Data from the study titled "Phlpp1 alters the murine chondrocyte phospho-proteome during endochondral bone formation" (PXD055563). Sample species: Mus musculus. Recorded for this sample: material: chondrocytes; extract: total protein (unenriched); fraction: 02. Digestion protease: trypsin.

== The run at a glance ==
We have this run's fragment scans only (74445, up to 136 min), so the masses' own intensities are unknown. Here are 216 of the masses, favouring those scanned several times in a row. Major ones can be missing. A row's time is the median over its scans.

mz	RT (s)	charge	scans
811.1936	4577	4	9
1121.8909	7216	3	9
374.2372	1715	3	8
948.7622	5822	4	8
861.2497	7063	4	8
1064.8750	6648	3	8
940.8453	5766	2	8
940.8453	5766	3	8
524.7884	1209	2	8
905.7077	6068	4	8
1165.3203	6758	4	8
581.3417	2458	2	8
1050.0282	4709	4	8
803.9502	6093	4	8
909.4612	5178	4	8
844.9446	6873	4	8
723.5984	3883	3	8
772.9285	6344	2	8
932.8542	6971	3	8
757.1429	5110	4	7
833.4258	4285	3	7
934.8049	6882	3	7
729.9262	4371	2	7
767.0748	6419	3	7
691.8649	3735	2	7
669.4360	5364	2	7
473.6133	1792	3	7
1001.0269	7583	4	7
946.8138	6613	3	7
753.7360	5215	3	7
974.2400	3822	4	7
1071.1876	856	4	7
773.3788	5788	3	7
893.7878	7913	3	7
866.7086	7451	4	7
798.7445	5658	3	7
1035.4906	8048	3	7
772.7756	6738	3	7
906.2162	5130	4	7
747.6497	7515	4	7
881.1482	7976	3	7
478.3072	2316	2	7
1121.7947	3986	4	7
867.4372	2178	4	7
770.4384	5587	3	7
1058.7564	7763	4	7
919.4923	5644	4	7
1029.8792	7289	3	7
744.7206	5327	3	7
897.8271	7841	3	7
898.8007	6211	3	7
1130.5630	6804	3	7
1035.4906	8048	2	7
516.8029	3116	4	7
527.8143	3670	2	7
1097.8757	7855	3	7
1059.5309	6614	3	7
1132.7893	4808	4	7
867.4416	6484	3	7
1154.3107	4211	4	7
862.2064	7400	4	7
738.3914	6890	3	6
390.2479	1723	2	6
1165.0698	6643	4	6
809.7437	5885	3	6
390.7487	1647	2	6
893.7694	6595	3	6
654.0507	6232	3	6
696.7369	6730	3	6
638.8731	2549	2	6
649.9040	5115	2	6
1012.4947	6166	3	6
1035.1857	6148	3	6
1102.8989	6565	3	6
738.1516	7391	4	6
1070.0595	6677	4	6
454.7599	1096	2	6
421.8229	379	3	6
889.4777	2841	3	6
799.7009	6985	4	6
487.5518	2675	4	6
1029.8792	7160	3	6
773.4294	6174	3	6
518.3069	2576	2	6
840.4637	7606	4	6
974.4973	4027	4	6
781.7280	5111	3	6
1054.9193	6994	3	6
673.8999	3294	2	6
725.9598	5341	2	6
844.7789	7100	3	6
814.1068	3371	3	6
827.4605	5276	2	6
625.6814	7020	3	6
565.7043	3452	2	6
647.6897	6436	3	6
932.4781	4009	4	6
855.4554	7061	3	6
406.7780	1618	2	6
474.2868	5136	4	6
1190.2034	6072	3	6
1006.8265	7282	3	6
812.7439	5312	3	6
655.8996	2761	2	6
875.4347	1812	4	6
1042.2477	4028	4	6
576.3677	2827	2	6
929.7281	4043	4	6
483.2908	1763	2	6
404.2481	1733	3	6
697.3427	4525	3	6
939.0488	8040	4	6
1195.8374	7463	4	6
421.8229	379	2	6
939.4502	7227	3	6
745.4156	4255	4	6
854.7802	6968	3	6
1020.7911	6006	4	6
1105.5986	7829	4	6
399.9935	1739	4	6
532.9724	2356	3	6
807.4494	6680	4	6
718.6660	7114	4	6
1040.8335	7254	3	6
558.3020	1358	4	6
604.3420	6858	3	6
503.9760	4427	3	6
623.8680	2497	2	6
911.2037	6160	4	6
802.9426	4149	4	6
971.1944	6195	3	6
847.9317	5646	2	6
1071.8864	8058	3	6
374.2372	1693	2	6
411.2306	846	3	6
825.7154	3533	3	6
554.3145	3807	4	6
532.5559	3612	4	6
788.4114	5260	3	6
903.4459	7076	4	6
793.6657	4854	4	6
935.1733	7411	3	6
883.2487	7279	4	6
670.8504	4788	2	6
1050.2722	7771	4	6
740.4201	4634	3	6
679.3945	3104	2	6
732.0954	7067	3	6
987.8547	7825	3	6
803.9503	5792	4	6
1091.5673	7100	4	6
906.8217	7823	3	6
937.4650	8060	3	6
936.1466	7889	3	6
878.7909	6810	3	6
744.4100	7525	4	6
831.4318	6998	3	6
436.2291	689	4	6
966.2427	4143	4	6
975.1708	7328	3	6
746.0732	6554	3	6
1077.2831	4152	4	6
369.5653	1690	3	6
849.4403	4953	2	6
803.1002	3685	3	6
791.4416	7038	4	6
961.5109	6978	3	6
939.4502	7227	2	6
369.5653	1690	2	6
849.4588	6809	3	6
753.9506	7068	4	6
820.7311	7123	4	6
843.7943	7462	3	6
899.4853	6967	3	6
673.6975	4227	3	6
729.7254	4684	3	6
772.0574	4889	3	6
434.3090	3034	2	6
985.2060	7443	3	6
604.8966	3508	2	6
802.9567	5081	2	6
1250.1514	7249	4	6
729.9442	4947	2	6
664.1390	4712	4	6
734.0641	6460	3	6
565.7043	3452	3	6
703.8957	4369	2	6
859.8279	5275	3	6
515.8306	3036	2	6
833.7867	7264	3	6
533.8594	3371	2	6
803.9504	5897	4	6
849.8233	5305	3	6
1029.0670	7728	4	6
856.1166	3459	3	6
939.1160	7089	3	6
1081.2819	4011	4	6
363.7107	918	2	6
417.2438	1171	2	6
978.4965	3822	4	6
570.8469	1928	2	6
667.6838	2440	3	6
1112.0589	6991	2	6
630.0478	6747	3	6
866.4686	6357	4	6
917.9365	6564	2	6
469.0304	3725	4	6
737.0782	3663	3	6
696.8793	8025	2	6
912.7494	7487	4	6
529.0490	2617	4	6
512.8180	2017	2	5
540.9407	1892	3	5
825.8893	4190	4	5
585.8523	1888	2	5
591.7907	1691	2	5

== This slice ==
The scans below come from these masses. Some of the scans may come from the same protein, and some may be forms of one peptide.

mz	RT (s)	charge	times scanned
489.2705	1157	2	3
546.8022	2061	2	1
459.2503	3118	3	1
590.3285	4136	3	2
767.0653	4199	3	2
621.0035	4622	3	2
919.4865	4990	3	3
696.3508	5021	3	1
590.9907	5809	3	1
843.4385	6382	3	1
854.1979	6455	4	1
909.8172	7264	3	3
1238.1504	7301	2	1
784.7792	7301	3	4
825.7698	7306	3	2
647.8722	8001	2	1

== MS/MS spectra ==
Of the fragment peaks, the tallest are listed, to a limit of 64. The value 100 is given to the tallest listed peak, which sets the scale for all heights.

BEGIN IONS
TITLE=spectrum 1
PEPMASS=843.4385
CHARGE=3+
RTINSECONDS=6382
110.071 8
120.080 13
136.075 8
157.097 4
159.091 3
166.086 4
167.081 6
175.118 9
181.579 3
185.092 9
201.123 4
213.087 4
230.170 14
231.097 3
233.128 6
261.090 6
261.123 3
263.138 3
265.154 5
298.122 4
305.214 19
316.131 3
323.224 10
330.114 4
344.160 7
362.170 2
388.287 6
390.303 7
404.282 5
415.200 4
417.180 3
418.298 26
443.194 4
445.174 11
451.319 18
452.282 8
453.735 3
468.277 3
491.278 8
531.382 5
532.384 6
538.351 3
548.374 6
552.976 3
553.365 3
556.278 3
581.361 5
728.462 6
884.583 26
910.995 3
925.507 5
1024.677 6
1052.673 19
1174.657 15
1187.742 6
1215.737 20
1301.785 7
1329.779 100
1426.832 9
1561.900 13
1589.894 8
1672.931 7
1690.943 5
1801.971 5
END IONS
Labelled peaks: 166.09 y1, 265.15 y2, 452.28 b1, 884.58 b2, 1052.67 b4, 1215.74 b5, 1329.78 b6, 1426.83 b7, 1589.89 b8, 1690.94 b9, 1672.93 b9-H2O, 1801.97 b10-H2O, 1024.68 a4, 1187.74 a5, 1301.79 a6, 1561.90 a8, 157.10 internal PS-CO, 167.08 internal PS-H2O, 185.09 internal PS, 213.09 internal TE-H2O, 231.10 internal TE, 233.13 internal PY-CO, 261.09 internal ME, 261.12 internal PY, 298.12 internal PSM-H2O, 316.13 internal PSM, 344.16 internal PYT-H2O, 362.17 internal PYT, 445.17 internal EPSM, 120.08 imm. F, 136.08 imm. Y, 305.21 whole tag
Proposed sequence: (tmtpro)-FK(tmtpro)PAYNPYTEPSMEVF 0.99
From: Phenylalanine--tRNA ligase alpha subunit (Farsa, Q8C0C7)

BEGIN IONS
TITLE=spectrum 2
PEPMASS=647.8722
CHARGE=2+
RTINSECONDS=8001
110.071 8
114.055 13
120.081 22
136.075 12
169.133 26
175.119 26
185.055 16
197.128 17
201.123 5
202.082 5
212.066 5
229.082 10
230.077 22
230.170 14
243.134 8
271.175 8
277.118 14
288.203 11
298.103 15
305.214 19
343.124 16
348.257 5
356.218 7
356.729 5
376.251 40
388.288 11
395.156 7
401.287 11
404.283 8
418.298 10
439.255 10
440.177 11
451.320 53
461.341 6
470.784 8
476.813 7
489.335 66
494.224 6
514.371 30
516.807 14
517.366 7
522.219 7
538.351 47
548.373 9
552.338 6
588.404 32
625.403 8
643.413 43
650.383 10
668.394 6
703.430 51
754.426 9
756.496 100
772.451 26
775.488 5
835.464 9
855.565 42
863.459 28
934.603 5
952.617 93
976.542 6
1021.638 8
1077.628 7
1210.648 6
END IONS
Labelled peaks: 175.12 y1, 288.20 y2, 401.29 y3, 514.37 y4, 643.41 y5, 756.50 y6, 855.57 y7, 952.62 y8, 476.81 y8^2+, 114.06 b1, 229.08 b2, 343.12 b3, 440.18 b4, 271.18 y2-NH3, 625.40 y5-H2O, 934.60 y8-H2O, 522.22 b5-NH3, 356.22 internal LEL, 439.26 internal PVLE, 552.34 internal PVLEL
Proposed sequence: (ac)-ADNPVLELLLR 0.99
From: Phenylalanine--tRNA ligase alpha subunit (Farsa, Q8C0C7)

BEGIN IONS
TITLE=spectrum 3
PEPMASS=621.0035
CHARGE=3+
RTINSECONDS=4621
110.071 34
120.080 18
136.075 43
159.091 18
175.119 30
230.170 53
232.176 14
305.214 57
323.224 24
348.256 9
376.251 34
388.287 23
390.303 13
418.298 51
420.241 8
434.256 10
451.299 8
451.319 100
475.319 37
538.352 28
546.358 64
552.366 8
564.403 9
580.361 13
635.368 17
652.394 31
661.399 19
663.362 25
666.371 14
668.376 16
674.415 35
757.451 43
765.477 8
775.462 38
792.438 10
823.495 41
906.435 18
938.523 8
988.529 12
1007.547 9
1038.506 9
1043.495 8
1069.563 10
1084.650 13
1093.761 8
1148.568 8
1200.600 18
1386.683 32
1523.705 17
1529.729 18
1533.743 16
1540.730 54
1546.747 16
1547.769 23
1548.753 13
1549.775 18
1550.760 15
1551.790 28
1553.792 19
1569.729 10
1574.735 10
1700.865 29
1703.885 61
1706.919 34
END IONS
Labelled peaks: 175.12 y1, 823.50 y4, 938.52 y5, 1069.56 y6, 1200.60 y7, 1386.68 y8, 376.25 b1, 475.32 b2, 661.40 b3, 792.44 b4, 1038.51 b6, 348.26 a1, 159.09 imm. W, 305.21 whole tag
Proposed sequence: (tmtpro)-AVWMMDSEK(tmtpro)R 0.99
From: E3 ubiquitin-protein ligase NEDD4 (Nedd4, P46935)
Likely interfering peptide: (tmtpro)-LQQTYSALNSK(tmtpro)/3 at m/z 621.03, with 451.32 y1, 538.35 y2, 546.36 b2, 652.39 y3, 674.42 b3, 765.48 y4, 775.46 b4

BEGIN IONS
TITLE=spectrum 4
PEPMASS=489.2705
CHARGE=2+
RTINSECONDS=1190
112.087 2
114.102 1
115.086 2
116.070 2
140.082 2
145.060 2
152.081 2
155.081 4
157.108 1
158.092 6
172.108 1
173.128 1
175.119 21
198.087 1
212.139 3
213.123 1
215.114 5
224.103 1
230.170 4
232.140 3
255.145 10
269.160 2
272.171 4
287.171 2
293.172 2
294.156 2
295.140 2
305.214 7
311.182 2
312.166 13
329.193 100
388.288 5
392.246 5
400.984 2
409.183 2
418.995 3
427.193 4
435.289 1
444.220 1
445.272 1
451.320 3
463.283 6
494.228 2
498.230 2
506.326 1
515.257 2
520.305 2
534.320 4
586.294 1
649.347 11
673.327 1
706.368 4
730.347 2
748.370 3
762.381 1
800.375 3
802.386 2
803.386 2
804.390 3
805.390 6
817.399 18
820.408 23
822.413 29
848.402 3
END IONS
Labelled peaks: 175.12 y1, 272.17 y2, 329.19 y3, 444.22 y4, 515.26 y5, 586.29 y6, 392.25 b1, 463.28 b2, 534.32 b3, 649.35 b4, 706.37 b5, 157.11 y1-H2O, 158.09 y1-NH3, 255.15 y2-NH3, 311.18 y3-H2O, 312.17 y3-NH3, 427.19 y4-NH3, 498.23 y5-NH3, 445.27 b2-H2O, 435.29 a2, 506.33 a3, 155.08 internal GP, 112.09 imm. R-NH3, 305.21 whole tag
Proposed sequence: (tmtpro)-SAADGPR 0.99
From: Phenylalanine--tRNA ligase alpha subunit (Farsa, Q8C0C7)

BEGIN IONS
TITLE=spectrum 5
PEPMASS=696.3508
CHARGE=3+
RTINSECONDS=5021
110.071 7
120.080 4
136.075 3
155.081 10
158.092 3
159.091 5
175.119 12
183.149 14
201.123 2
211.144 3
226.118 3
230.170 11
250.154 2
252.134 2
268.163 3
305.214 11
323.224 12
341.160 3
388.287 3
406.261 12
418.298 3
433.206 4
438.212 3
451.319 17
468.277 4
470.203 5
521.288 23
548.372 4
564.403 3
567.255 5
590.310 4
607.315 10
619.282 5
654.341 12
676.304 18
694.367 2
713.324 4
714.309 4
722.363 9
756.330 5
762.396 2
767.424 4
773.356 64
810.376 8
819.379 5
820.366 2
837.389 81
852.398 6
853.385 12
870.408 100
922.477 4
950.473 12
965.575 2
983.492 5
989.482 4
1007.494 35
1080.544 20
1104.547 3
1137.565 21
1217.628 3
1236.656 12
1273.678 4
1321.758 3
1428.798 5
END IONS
Labelled peaks: 175.12 y1, 433.21 y3, 619.28 y4, 676.30 y5, 773.36 y6, 870.41 y7, 983.49 y8, 1080.54 y9, 1137.57 y10, 406.26 b1, 521.29 b2, 722.36 b4, 837.39 b5, 950.47 b6, 1007.49 b7, 1104.55 b8, 1217.63 b9, 158.09 y1-NH3, 756.33 y6-NH3, 852.40 y7-H2O, 853.39 y7-NH3, 590.31 b3-H2O, 819.38 b5-H2O, 820.37 b5-NH3, 989.48 b7-H2O, 694.37 a4, 922.48 a6, 155.08 internal GP, 183.15 internal PL-CO, 211.14 internal PL, 252.13 internal PPG, 268.16 internal LGP, 341.16 internal PGW, 438.21 internal PPGW, 470.20 internal PGWE, 567.26 internal PPGWE, 159.09 imm. W, 305.21 whole tag
Proposed sequence: (tmtpro)-TDSNDLGPLPPGWEER 0.99
From: E3 ubiquitin-protein ligase NEDD4 (Nedd4, P46935)

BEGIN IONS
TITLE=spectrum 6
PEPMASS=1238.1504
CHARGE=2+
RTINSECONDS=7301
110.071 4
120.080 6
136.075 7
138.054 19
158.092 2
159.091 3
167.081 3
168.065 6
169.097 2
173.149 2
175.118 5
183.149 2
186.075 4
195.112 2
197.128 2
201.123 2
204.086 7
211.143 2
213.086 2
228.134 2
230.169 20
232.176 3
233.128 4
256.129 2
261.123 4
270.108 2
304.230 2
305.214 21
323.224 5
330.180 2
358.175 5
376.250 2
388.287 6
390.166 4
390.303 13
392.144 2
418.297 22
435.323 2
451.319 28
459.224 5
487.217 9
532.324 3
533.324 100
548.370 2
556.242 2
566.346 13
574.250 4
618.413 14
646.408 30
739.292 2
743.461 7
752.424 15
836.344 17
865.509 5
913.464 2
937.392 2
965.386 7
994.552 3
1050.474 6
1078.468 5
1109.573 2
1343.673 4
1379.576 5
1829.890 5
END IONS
Labelled peaks: 451.32 y1, 566.35 y2, 752.42 y3, 865.51 y4, 994.55 y5, 1109.57 y6, 1343.67 y8, 1829.89 y12, 418.30 b1, 533.32 b2, 646.41 b3, 743.46 b4, 390.30 a1, 618.41 a3, 183.15 internal LP-CO, 195.11 internal PP, 211.14 internal LP, 233.13 internal PY-CO, 261.12 internal PY, 358.18 internal PPY, 390.17 internal PYE, 392.14 internal FDE, 487.22 internal PPYE, 574.25 internal PPYES, 739.29 internal PYESFD, 120.08 imm. F, 136.08 imm. Y, 159.09 imm. W, 305.21 whole tag
Proposed sequence: (tmtpro)-LDLPPYESFDELWDK(tmtpro) 0.99
From: E3 ubiquitin-protein ligase NEDD4 (Nedd4, P46935)

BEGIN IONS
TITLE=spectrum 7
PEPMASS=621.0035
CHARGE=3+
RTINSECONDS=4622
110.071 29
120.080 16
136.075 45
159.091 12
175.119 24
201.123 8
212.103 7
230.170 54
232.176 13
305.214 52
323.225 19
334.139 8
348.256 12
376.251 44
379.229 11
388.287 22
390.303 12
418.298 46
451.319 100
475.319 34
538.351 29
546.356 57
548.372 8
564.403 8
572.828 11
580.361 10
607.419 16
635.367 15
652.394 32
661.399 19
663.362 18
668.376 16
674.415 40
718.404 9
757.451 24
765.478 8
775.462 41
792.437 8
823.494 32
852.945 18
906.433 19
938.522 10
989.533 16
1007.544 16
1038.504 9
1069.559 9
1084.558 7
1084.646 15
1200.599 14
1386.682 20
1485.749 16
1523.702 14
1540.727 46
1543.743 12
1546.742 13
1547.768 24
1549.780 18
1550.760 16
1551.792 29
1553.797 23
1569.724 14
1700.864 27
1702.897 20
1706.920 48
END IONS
Same precursor as scan 3 and at about the same time. Shared peaks include that scan's b4, b6, y1, y4, y5, y6, y7 and y8.
Labelled peaks: 175.12 y1, 607.42 y2, 823.49 y4, 938.52 y5, 1069.56 y6, 1200.60 y7, 1386.68 y8, 1485.75 y9, 376.25 b1, 475.32 b2, 661.40 b3, 792.44 b4, 1038.50 b6, 348.26 a1, 159.09 imm. W, 305.21 whole tag
Proposed sequence: (tmtpro)-AVWMMDSEK(tmtpro)R 0.99
From: E3 ubiquitin-protein ligase NEDD4 (Nedd4, P46935)
Likely interfering peptide: (tmtpro)-LQQTYSALNSK(tmtpro)/3 at m/z 621.03, with 451.32 y1, 538.35 y2, 546.36 b2, 652.39 y3, 674.42 b3, 765.48 y4, 775.46 b4

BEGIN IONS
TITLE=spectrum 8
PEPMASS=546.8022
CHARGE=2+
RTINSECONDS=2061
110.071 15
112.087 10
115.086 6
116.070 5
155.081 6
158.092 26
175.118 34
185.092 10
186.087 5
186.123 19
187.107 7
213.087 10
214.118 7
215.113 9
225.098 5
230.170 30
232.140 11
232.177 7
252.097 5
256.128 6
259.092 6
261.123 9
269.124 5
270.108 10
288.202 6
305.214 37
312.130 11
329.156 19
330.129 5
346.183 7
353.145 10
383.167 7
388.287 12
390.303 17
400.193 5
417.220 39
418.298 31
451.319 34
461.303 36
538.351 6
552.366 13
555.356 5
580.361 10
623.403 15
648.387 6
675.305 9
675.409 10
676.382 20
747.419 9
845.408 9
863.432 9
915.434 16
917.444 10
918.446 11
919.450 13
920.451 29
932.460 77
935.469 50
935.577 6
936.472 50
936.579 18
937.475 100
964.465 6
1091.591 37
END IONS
Labelled peaks: 175.12 y1, 232.14 y2, 346.18 y3, 417.22 y4, 675.31 y6, 418.30 b1, 676.38 b3, 747.42 b4, 158.09 y1-NH3, 215.11 y2-NH3, 329.16 y3-NH3, 400.19 y4-NH3, 390.30 a1, 648.39 a3, 330.13 internal EEA, 112.09 imm. R-NH3, 305.21 whole tag
Proposed sequence: (tmtpro)-IEEANGR 0.95
From: ATP-binding cassette sub-family F member 2 (Abcf2, Q99LE6)

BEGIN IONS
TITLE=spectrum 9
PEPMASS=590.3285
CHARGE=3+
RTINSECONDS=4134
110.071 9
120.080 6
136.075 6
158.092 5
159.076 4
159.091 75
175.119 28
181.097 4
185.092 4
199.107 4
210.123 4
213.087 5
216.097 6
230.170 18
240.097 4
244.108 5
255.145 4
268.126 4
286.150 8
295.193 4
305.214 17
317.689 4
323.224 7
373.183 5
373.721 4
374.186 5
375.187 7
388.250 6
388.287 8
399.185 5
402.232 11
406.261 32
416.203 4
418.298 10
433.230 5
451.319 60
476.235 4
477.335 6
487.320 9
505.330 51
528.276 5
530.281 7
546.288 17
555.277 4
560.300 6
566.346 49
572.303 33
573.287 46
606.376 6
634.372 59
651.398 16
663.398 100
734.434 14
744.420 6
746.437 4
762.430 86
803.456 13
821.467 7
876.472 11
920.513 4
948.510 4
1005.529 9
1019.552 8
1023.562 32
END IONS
Labelled peaks: 451.32 y1, 566.35 y2, 663.40 y3, 821.47 y5, 406.26 b1, 505.33 b2, 634.37 b3, 762.43 b4, 948.51 b5, 1005.53 b6, 746.44 y4-H2O, 373.72 y4-H2O^2+, 803.46 y5-H2O, 402.23 y5-H2O^2+, 487.32 b2-H2O, 744.42 b4-H2O, 477.34 a2, 606.38 a3, 734.43 a4, 920.51 a5, 159.08 internal GT, 181.10 internal TP-H2O, 185.09 internal PD-CO, 199.11 internal TP, 213.09 internal PD, 244.11 internal WG, 159.09 imm. W, 305.21 whole tag
Proposed sequence: (tmtpro)-TVEQWGTPDK(tmtpro) 0.99
From: E3 ubiquitin-protein ligase NEDD4 (Nedd4, P46935)

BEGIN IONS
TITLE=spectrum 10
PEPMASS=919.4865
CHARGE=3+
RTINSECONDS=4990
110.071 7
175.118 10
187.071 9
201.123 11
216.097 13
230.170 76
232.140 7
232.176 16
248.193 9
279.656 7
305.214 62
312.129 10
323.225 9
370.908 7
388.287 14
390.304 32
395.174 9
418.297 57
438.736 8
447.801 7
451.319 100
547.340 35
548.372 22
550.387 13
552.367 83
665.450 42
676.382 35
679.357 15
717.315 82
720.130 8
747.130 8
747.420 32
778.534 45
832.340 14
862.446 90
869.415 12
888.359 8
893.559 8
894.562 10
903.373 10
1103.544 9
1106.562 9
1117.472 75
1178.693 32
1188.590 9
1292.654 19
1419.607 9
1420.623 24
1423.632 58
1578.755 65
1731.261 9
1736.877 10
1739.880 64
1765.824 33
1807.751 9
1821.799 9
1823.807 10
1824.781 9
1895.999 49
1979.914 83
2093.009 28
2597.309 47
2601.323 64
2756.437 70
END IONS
Relative to scan 8, the neutral mass is about 1663.85 Da heavier. Recurring here: scan 8's b1, b3 and b4.
Labelled peaks: 451.32 y1, 552.37 y2, 665.45 y3, 778.53 y4, 893.56 y5, 1178.69 y8, 418.30 b1, 547.34 b2, 676.38 b3, 747.42 b4, 862.45 b5, 1578.76 b12, 390.30 a1, 2756.44 prec, 305.21 whole tag
Proposed sequence: (tmtpro)-IEEAN(deam)GRETTGDGEVDLLTK(tmtpro) 0.90
From: ATP-binding cassette sub-family F member 2 (Abcf2, Q99LE6)

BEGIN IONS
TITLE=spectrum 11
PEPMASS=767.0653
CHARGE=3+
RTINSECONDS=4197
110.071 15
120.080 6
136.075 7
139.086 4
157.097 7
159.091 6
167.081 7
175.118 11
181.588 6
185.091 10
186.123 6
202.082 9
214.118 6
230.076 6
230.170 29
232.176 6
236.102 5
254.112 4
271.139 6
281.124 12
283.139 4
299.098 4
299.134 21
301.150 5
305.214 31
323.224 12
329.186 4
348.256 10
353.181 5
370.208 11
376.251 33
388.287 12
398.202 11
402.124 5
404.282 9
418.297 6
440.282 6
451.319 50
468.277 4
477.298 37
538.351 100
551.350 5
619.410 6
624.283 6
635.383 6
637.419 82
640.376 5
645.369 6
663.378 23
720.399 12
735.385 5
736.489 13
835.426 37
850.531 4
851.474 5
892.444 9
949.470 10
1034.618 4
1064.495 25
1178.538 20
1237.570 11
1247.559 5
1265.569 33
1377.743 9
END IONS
Labelled peaks: 451.32 y1, 538.35 y2, 637.42 y3, 736.49 y4, 850.53 y5, 1034.62 y7, 376.25 b1, 477.30 b2, 663.38 b3, 720.40 b4, 835.43 b5, 892.44 b6, 949.47 b7, 1064.50 b8, 1178.54 b9, 1265.57 b10, 619.41 y3-H2O, 645.37 b3-H2O, 1247.56 b10-H2O, 348.26 a1, 635.38 a3, 1237.57 a10, 157.10 internal SP-CO, 167.08 internal SP-H2O, 185.09 internal SP, 186.12 internal NV-CO, 202.08 internal NS, 214.12 internal NV, 230.08 internal DN, 281.12 internal NSP-H2O, 283.14 internal SNV-H2O, 299.13 internal NSP, 301.15 internal SNV, 398.20 internal PSNV, 159.09 imm. W, 305.21 whole tag
Proposed sequence: (tmtpro)-ATWGDGGDNSPSNVVSK(tmtpro) 0.99
From: Synaptosomal-associated protein 23 (Snap23, O09044)

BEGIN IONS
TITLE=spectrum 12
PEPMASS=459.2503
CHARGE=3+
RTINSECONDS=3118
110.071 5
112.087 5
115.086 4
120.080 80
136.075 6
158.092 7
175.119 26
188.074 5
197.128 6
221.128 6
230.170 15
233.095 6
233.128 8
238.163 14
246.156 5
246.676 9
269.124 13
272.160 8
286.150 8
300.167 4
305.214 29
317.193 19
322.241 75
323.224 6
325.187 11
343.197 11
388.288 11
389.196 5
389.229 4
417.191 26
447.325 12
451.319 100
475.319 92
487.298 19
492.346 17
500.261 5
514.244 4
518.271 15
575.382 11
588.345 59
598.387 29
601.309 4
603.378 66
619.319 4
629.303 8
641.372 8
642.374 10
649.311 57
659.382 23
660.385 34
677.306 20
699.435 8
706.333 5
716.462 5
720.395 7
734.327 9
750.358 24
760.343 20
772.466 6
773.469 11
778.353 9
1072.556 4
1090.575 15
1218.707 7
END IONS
Labelled peaks: 451.32 y1, 598.39 y2, 699.44 y3, 417.19 b3, 514.24 b4, 677.31 b5, 778.35 b6, 760.34 b6-H2O, 233.10 a2, 389.20 a3, 649.31 a5, 750.36 a6, 518.27 internal RPYT, 112.09 imm. R-NH3, 120.08 imm. F, 136.08 imm. Y, 305.21 whole tag
Proposed sequence: MERPYTFK(tmtpro) 0.99
From: E3 ubiquitin-protein ligase NEDD4 (Nedd4, P46935) (or a close relative)

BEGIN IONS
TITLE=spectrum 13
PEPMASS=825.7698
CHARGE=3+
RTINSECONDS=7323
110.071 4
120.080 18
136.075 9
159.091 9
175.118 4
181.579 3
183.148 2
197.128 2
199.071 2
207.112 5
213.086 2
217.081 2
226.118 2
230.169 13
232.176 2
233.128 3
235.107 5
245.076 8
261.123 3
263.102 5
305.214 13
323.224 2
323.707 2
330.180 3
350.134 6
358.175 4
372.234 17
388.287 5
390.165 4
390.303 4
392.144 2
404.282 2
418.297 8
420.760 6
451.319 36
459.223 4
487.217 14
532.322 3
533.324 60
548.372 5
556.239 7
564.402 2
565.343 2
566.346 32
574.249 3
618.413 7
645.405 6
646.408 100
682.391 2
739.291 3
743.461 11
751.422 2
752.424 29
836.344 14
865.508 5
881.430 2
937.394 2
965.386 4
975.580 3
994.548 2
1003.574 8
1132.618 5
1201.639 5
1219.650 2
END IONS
Same neutral mass as scan 6, in a different charge state and at about the same time. Recurring here: scan 6's b2, b3, b4, y1, y2, y3, y4 and y5.
Labelled peaks: 451.32 y1, 566.35 y2, 752.42 y3, 865.51 y4, 994.55 y5, 418.30 b1, 533.32 b2, 646.41 b3, 743.46 b4, 1003.57 b6, 1132.62 b7, 1219.65 b8, 1201.64 b8-H2O, 390.30 a1, 618.41 a3, 975.58 a6, 199.07 internal ES-H2O, 207.11 internal SF-CO, 217.08 internal ES, 233.13 internal PY-CO, 235.11 internal SF, 245.08 internal DE, 261.12 internal PY, 263.10 internal FD, 350.13 internal SFD, 358.18 internal PPY, 390.17 internal PYE, 392.14 internal FDE, 487.22 internal PPYE, 574.25 internal PPYES, 739.29 internal PYESFD, 120.08 imm. F, 136.08 imm. Y, 159.09 imm. W, 305.21 whole tag
Proposed sequence: (tmtpro)-LDLPPYESFDELWDK(tmtpro) 0.99
From: E3 ubiquitin-protein ligase NEDD4 (Nedd4, P46935)

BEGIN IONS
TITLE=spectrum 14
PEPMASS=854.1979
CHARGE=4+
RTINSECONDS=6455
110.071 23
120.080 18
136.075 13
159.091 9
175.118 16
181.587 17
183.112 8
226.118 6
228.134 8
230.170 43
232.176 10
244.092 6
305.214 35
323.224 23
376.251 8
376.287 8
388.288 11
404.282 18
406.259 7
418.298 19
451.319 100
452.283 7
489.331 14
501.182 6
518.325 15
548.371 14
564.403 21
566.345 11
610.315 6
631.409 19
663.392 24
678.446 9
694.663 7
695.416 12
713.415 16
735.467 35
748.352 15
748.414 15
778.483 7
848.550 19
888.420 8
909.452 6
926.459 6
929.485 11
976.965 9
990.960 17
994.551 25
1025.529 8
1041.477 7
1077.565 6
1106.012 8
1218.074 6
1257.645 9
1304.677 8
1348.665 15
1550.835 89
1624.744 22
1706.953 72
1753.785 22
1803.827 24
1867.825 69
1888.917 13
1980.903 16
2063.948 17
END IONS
Labelled peaks: 451.32 y1, 564.40 y2, 678.45 y3, 735.47 y4, 848.55 y5, 418.30 b1, 748.41 b4, 610.32 b8^2+, 1348.67 b9, 748.35 b10^2+, 1624.74 b11, 1753.79 b12, 1867.83 b13, 1980.90 b14, 990.96 b14^2+, 1041.48 b15^2+, 1803.83 b13-CH4SO, 2063.95 b15-H2O, 1218.07 b19-H2O^2+, 305.21 whole tag
Proposed sequence: (tmtpro)-ITNDAREDEM(ox)EENLTQVGSILGNLK(tmtpro) 0.99
From: Synaptosomal-associated protein 23 (Snap23, O09044)
Likely interfering peptide: (tmtpro)-VNLFTDFDK(tmtpro)/2 at m/z 853.98, with 518.33 b2, 566.35 y2, 631.41 b3, 713.42 y3, 929.49 y5, 994.55 b6

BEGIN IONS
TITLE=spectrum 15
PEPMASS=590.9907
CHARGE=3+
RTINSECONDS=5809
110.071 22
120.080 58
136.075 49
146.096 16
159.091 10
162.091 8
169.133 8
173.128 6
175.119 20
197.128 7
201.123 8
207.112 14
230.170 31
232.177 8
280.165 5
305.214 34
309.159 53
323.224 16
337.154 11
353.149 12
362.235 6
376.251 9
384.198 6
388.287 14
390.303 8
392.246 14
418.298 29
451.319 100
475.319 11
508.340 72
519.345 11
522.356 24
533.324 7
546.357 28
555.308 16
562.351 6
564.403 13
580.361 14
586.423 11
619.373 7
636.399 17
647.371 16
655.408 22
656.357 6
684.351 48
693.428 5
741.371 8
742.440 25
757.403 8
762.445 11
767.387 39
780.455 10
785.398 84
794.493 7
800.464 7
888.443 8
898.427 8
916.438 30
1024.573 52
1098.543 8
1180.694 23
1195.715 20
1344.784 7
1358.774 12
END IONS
Labelled peaks: 451.32 y1, 508.34 y2, 655.41 y3, 742.44 y4, 392.25 b1, 555.31 b2, 684.35 b3, 785.40 b4, 916.44 b5, 767.39 b4-H2O, 898.43 b5-H2O, 1098.54 b7-H2O, 656.36 a3, 757.40 a4, 888.44 a5, 173.13 internal LS-CO, 201.12 internal LS, 120.08 imm. F, 136.08 imm. Y, 305.21 whole tag
Proposed sequence: (tmtpro)-SYETMLSFGK(tmtpro) 0.99
From: Receptor expression-enhancing protein 4 (Reep4, Q8K072)

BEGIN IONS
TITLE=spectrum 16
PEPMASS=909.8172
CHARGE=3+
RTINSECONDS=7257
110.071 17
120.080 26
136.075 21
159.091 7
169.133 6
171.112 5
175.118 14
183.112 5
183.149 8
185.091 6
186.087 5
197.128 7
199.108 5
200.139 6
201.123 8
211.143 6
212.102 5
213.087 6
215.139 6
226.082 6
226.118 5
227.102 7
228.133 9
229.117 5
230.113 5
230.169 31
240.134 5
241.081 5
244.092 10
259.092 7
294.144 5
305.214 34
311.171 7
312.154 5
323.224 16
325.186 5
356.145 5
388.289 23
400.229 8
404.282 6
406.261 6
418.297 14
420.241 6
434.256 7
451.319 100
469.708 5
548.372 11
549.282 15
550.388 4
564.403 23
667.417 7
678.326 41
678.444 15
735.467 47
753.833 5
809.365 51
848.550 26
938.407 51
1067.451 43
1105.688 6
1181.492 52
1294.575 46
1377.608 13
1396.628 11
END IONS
Against scan 14, this peptide measures about 686.33 Da lighter. The peaks in common include that scan's y1, y2, y3, y4 and y5. Moved by the same mass: scan 14's b11 to 938.41 (b5 here), b12 to 1067.45 (b6 here), b13 to 1181.49 (b7 here), b14 to 1294.58 (b8 here).
Labelled peaks: 451.32 y1, 564.40 y2, 678.44 y3, 735.47 y4, 848.55 y5, 1105.69 y8, 434.26 b1, 549.28 b2, 678.33 b3, 809.37 b4, 938.41 b5, 1067.45 b6, 1181.49 b7, 1294.58 b8, 1377.61 b9-H2O, 406.26 a1, 171.11 internal LG, 183.11 internal SI-H2O, 197.13 internal LT-H2O, 200.14 internal NL-CO, 201.12 internal SI, 212.10 internal TQ-H2O, 215.14 internal LT, 226.08 internal EN-H2O, 228.13 internal NL, 230.11 internal TQ, 241.08 internal EE-H2O, 244.09 internal EN, 259.09 internal EE, 305.21 whole tag
Proposed sequence: (tmtpro)-EDEMEENLTQVGSILGNLK(tmtpro) 0.99
From: Synaptosomal-associated protein 23 (Snap23, O09044)

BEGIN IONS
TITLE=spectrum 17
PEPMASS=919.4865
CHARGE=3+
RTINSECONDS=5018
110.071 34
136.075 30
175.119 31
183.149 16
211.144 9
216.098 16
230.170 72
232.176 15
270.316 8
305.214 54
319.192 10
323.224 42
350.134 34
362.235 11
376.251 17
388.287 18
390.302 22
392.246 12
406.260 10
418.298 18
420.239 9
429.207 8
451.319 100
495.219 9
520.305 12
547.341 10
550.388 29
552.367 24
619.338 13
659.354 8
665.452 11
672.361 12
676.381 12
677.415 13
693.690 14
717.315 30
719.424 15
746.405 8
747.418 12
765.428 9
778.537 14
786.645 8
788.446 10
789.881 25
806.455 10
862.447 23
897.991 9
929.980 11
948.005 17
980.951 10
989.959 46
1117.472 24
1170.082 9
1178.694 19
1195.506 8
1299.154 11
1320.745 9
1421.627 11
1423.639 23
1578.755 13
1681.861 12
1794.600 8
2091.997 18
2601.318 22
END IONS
Same precursor as scan 10 and at about the same time. Shared peaks include scan 10's b4, b5, b12, y1, y2, y3, y4 and y8.
Labelled peaks: 451.32 y1, 552.37 y2, 665.45 y3, 778.54 y4, 1178.69 y8, 948.01 y15^2+, 1170.08 y19^2+, 418.30 b1, 547.34 b2, 676.38 b3, 747.42 b4, 862.45 b5, 1578.76 b12, 789.88 b12^2+, 989.96 b16^2+, 2092.00 b17, 980.95 b16-H2O^2+, 390.30 a1, 719.42 a4, 305.21 whole tag
Proposed sequence: (tmtpro)-IEEAN(deam)GRETTGDGEVDLLTK(tmtpro) 0.99
From: ATP-binding cassette sub-family F member 2 (Abcf2, Q99LE6)

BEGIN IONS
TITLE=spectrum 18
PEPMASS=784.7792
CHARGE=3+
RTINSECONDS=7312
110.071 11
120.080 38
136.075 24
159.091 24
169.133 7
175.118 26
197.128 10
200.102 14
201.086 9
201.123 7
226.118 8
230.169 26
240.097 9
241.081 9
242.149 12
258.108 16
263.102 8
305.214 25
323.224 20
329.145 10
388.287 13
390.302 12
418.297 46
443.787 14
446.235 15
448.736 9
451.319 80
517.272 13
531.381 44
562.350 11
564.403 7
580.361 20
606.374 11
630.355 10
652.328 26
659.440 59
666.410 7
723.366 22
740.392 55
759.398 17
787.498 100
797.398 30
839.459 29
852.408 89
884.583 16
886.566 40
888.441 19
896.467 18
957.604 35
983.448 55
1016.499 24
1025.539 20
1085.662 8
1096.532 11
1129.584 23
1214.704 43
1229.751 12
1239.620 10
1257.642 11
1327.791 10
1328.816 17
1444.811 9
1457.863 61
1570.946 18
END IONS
Labelled peaks: 451.32 y1, 580.36 y2, 740.39 y3, 839.46 y4, 1025.54 y5, 418.30 b1, 531.38 b2, 659.44 b3, 787.50 b4, 886.57 b5, 957.60 b6, 1085.66 b7, 1214.70 b8, 1327.79 b9, 562.35 y2-H2O, 723.37 y3-NH3, 390.30 a1, 200.10 internal AQ, 240.10 internal QE-H2O, 242.15 internal IQ, 258.11 internal QE, 329.15 internal AQE, 159.09 imm. W, 305.21 whole tag
Proposed sequence: (tmtpro)-LIQQVAQEIWVC(cam)EK(tmtpro) 0.99
From: ATP-binding cassette sub-family F member 2 (Abcf2, Q99LE6)

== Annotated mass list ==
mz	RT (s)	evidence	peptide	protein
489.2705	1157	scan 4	(tmtpro)-SAADGPR	Farsa
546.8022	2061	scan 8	(tmtpro)-IEEANGR	Abcf2
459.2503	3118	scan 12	MERPYTFK(tmtpro)	Nedd4 (or a close relative)
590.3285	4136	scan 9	(tmtpro)-TVEQWGTPDK(tmtpro)	Nedd4
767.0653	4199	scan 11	(tmtpro)-ATWGDGGDNSPSNVVSK(tmtpro)	Snap23
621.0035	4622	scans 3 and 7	(tmtpro)-AVWMMDSEK(tmtpro)R	Nedd4
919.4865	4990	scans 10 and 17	(tmtpro)-IEEAN(deam)GRETTGDGEVDLLTK(tmtpro)	Abcf2
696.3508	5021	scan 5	(tmtpro)-TDSNDLGPLPPGWEER	Nedd4
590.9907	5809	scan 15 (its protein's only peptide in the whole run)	(tmtpro)-SYETMLSFGK(tmtpro)	Reep4 (rests on one peptide)
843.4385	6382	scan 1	(tmtpro)-FK(tmtpro)PAYNPYTEPSMEVF	Farsa
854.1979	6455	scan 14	(tmtpro)-ITNDAREDEM(ox)EENLTQVGSILGNLK(tmtpro)	Snap23
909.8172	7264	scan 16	(tmtpro)-EDEMEENLTQVGSILGNLK(tmtpro)	Snap23
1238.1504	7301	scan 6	(tmtpro)-LDLPPYESFDELWDK(tmtpro)	Nedd4
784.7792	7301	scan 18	(tmtpro)-LIQQVAQEIWVC(cam)EK(tmtpro)	Abcf2
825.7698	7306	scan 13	(tmtpro)-LDLPPYESFDELWDK(tmtpro)	Nedd4
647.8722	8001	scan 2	(ac)-ADNPVLELLLR	Farsa

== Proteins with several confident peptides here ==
- Scans 1, 2 and 4: 3 peptides of Phenylalanine--tRNA ligase alpha subunit (Farsa, Q8C0C7). These scans cover residues 2-12, 118-124 and 405-420 of its 508 residues.
- Scans 3, 5, 6, 7, 9, 12 and 13: 5 peptides of E3 ubiquitin-protein ligase NEDD4 (Nedd4, P46935). These scans cover residues 179-186, 454-469, 798-807, 838-847 and 858-872 of its 887 residues. 1 of the peptides could also come from a close relative.
- Scans 8, 10, 17 and 18: 3 peptides of ATP-binding cassette sub-family F member 2 (Abcf2, Q99LE6). These scans cover residues 44-63 and 580-593 of its 628 residues.
- Scans 11, 14 and 16: 3 peptides of Synaptosomal-associated protein 23 (Snap23, O09044). These scans cover residues 101-117 and 142-166 of its 210 residues.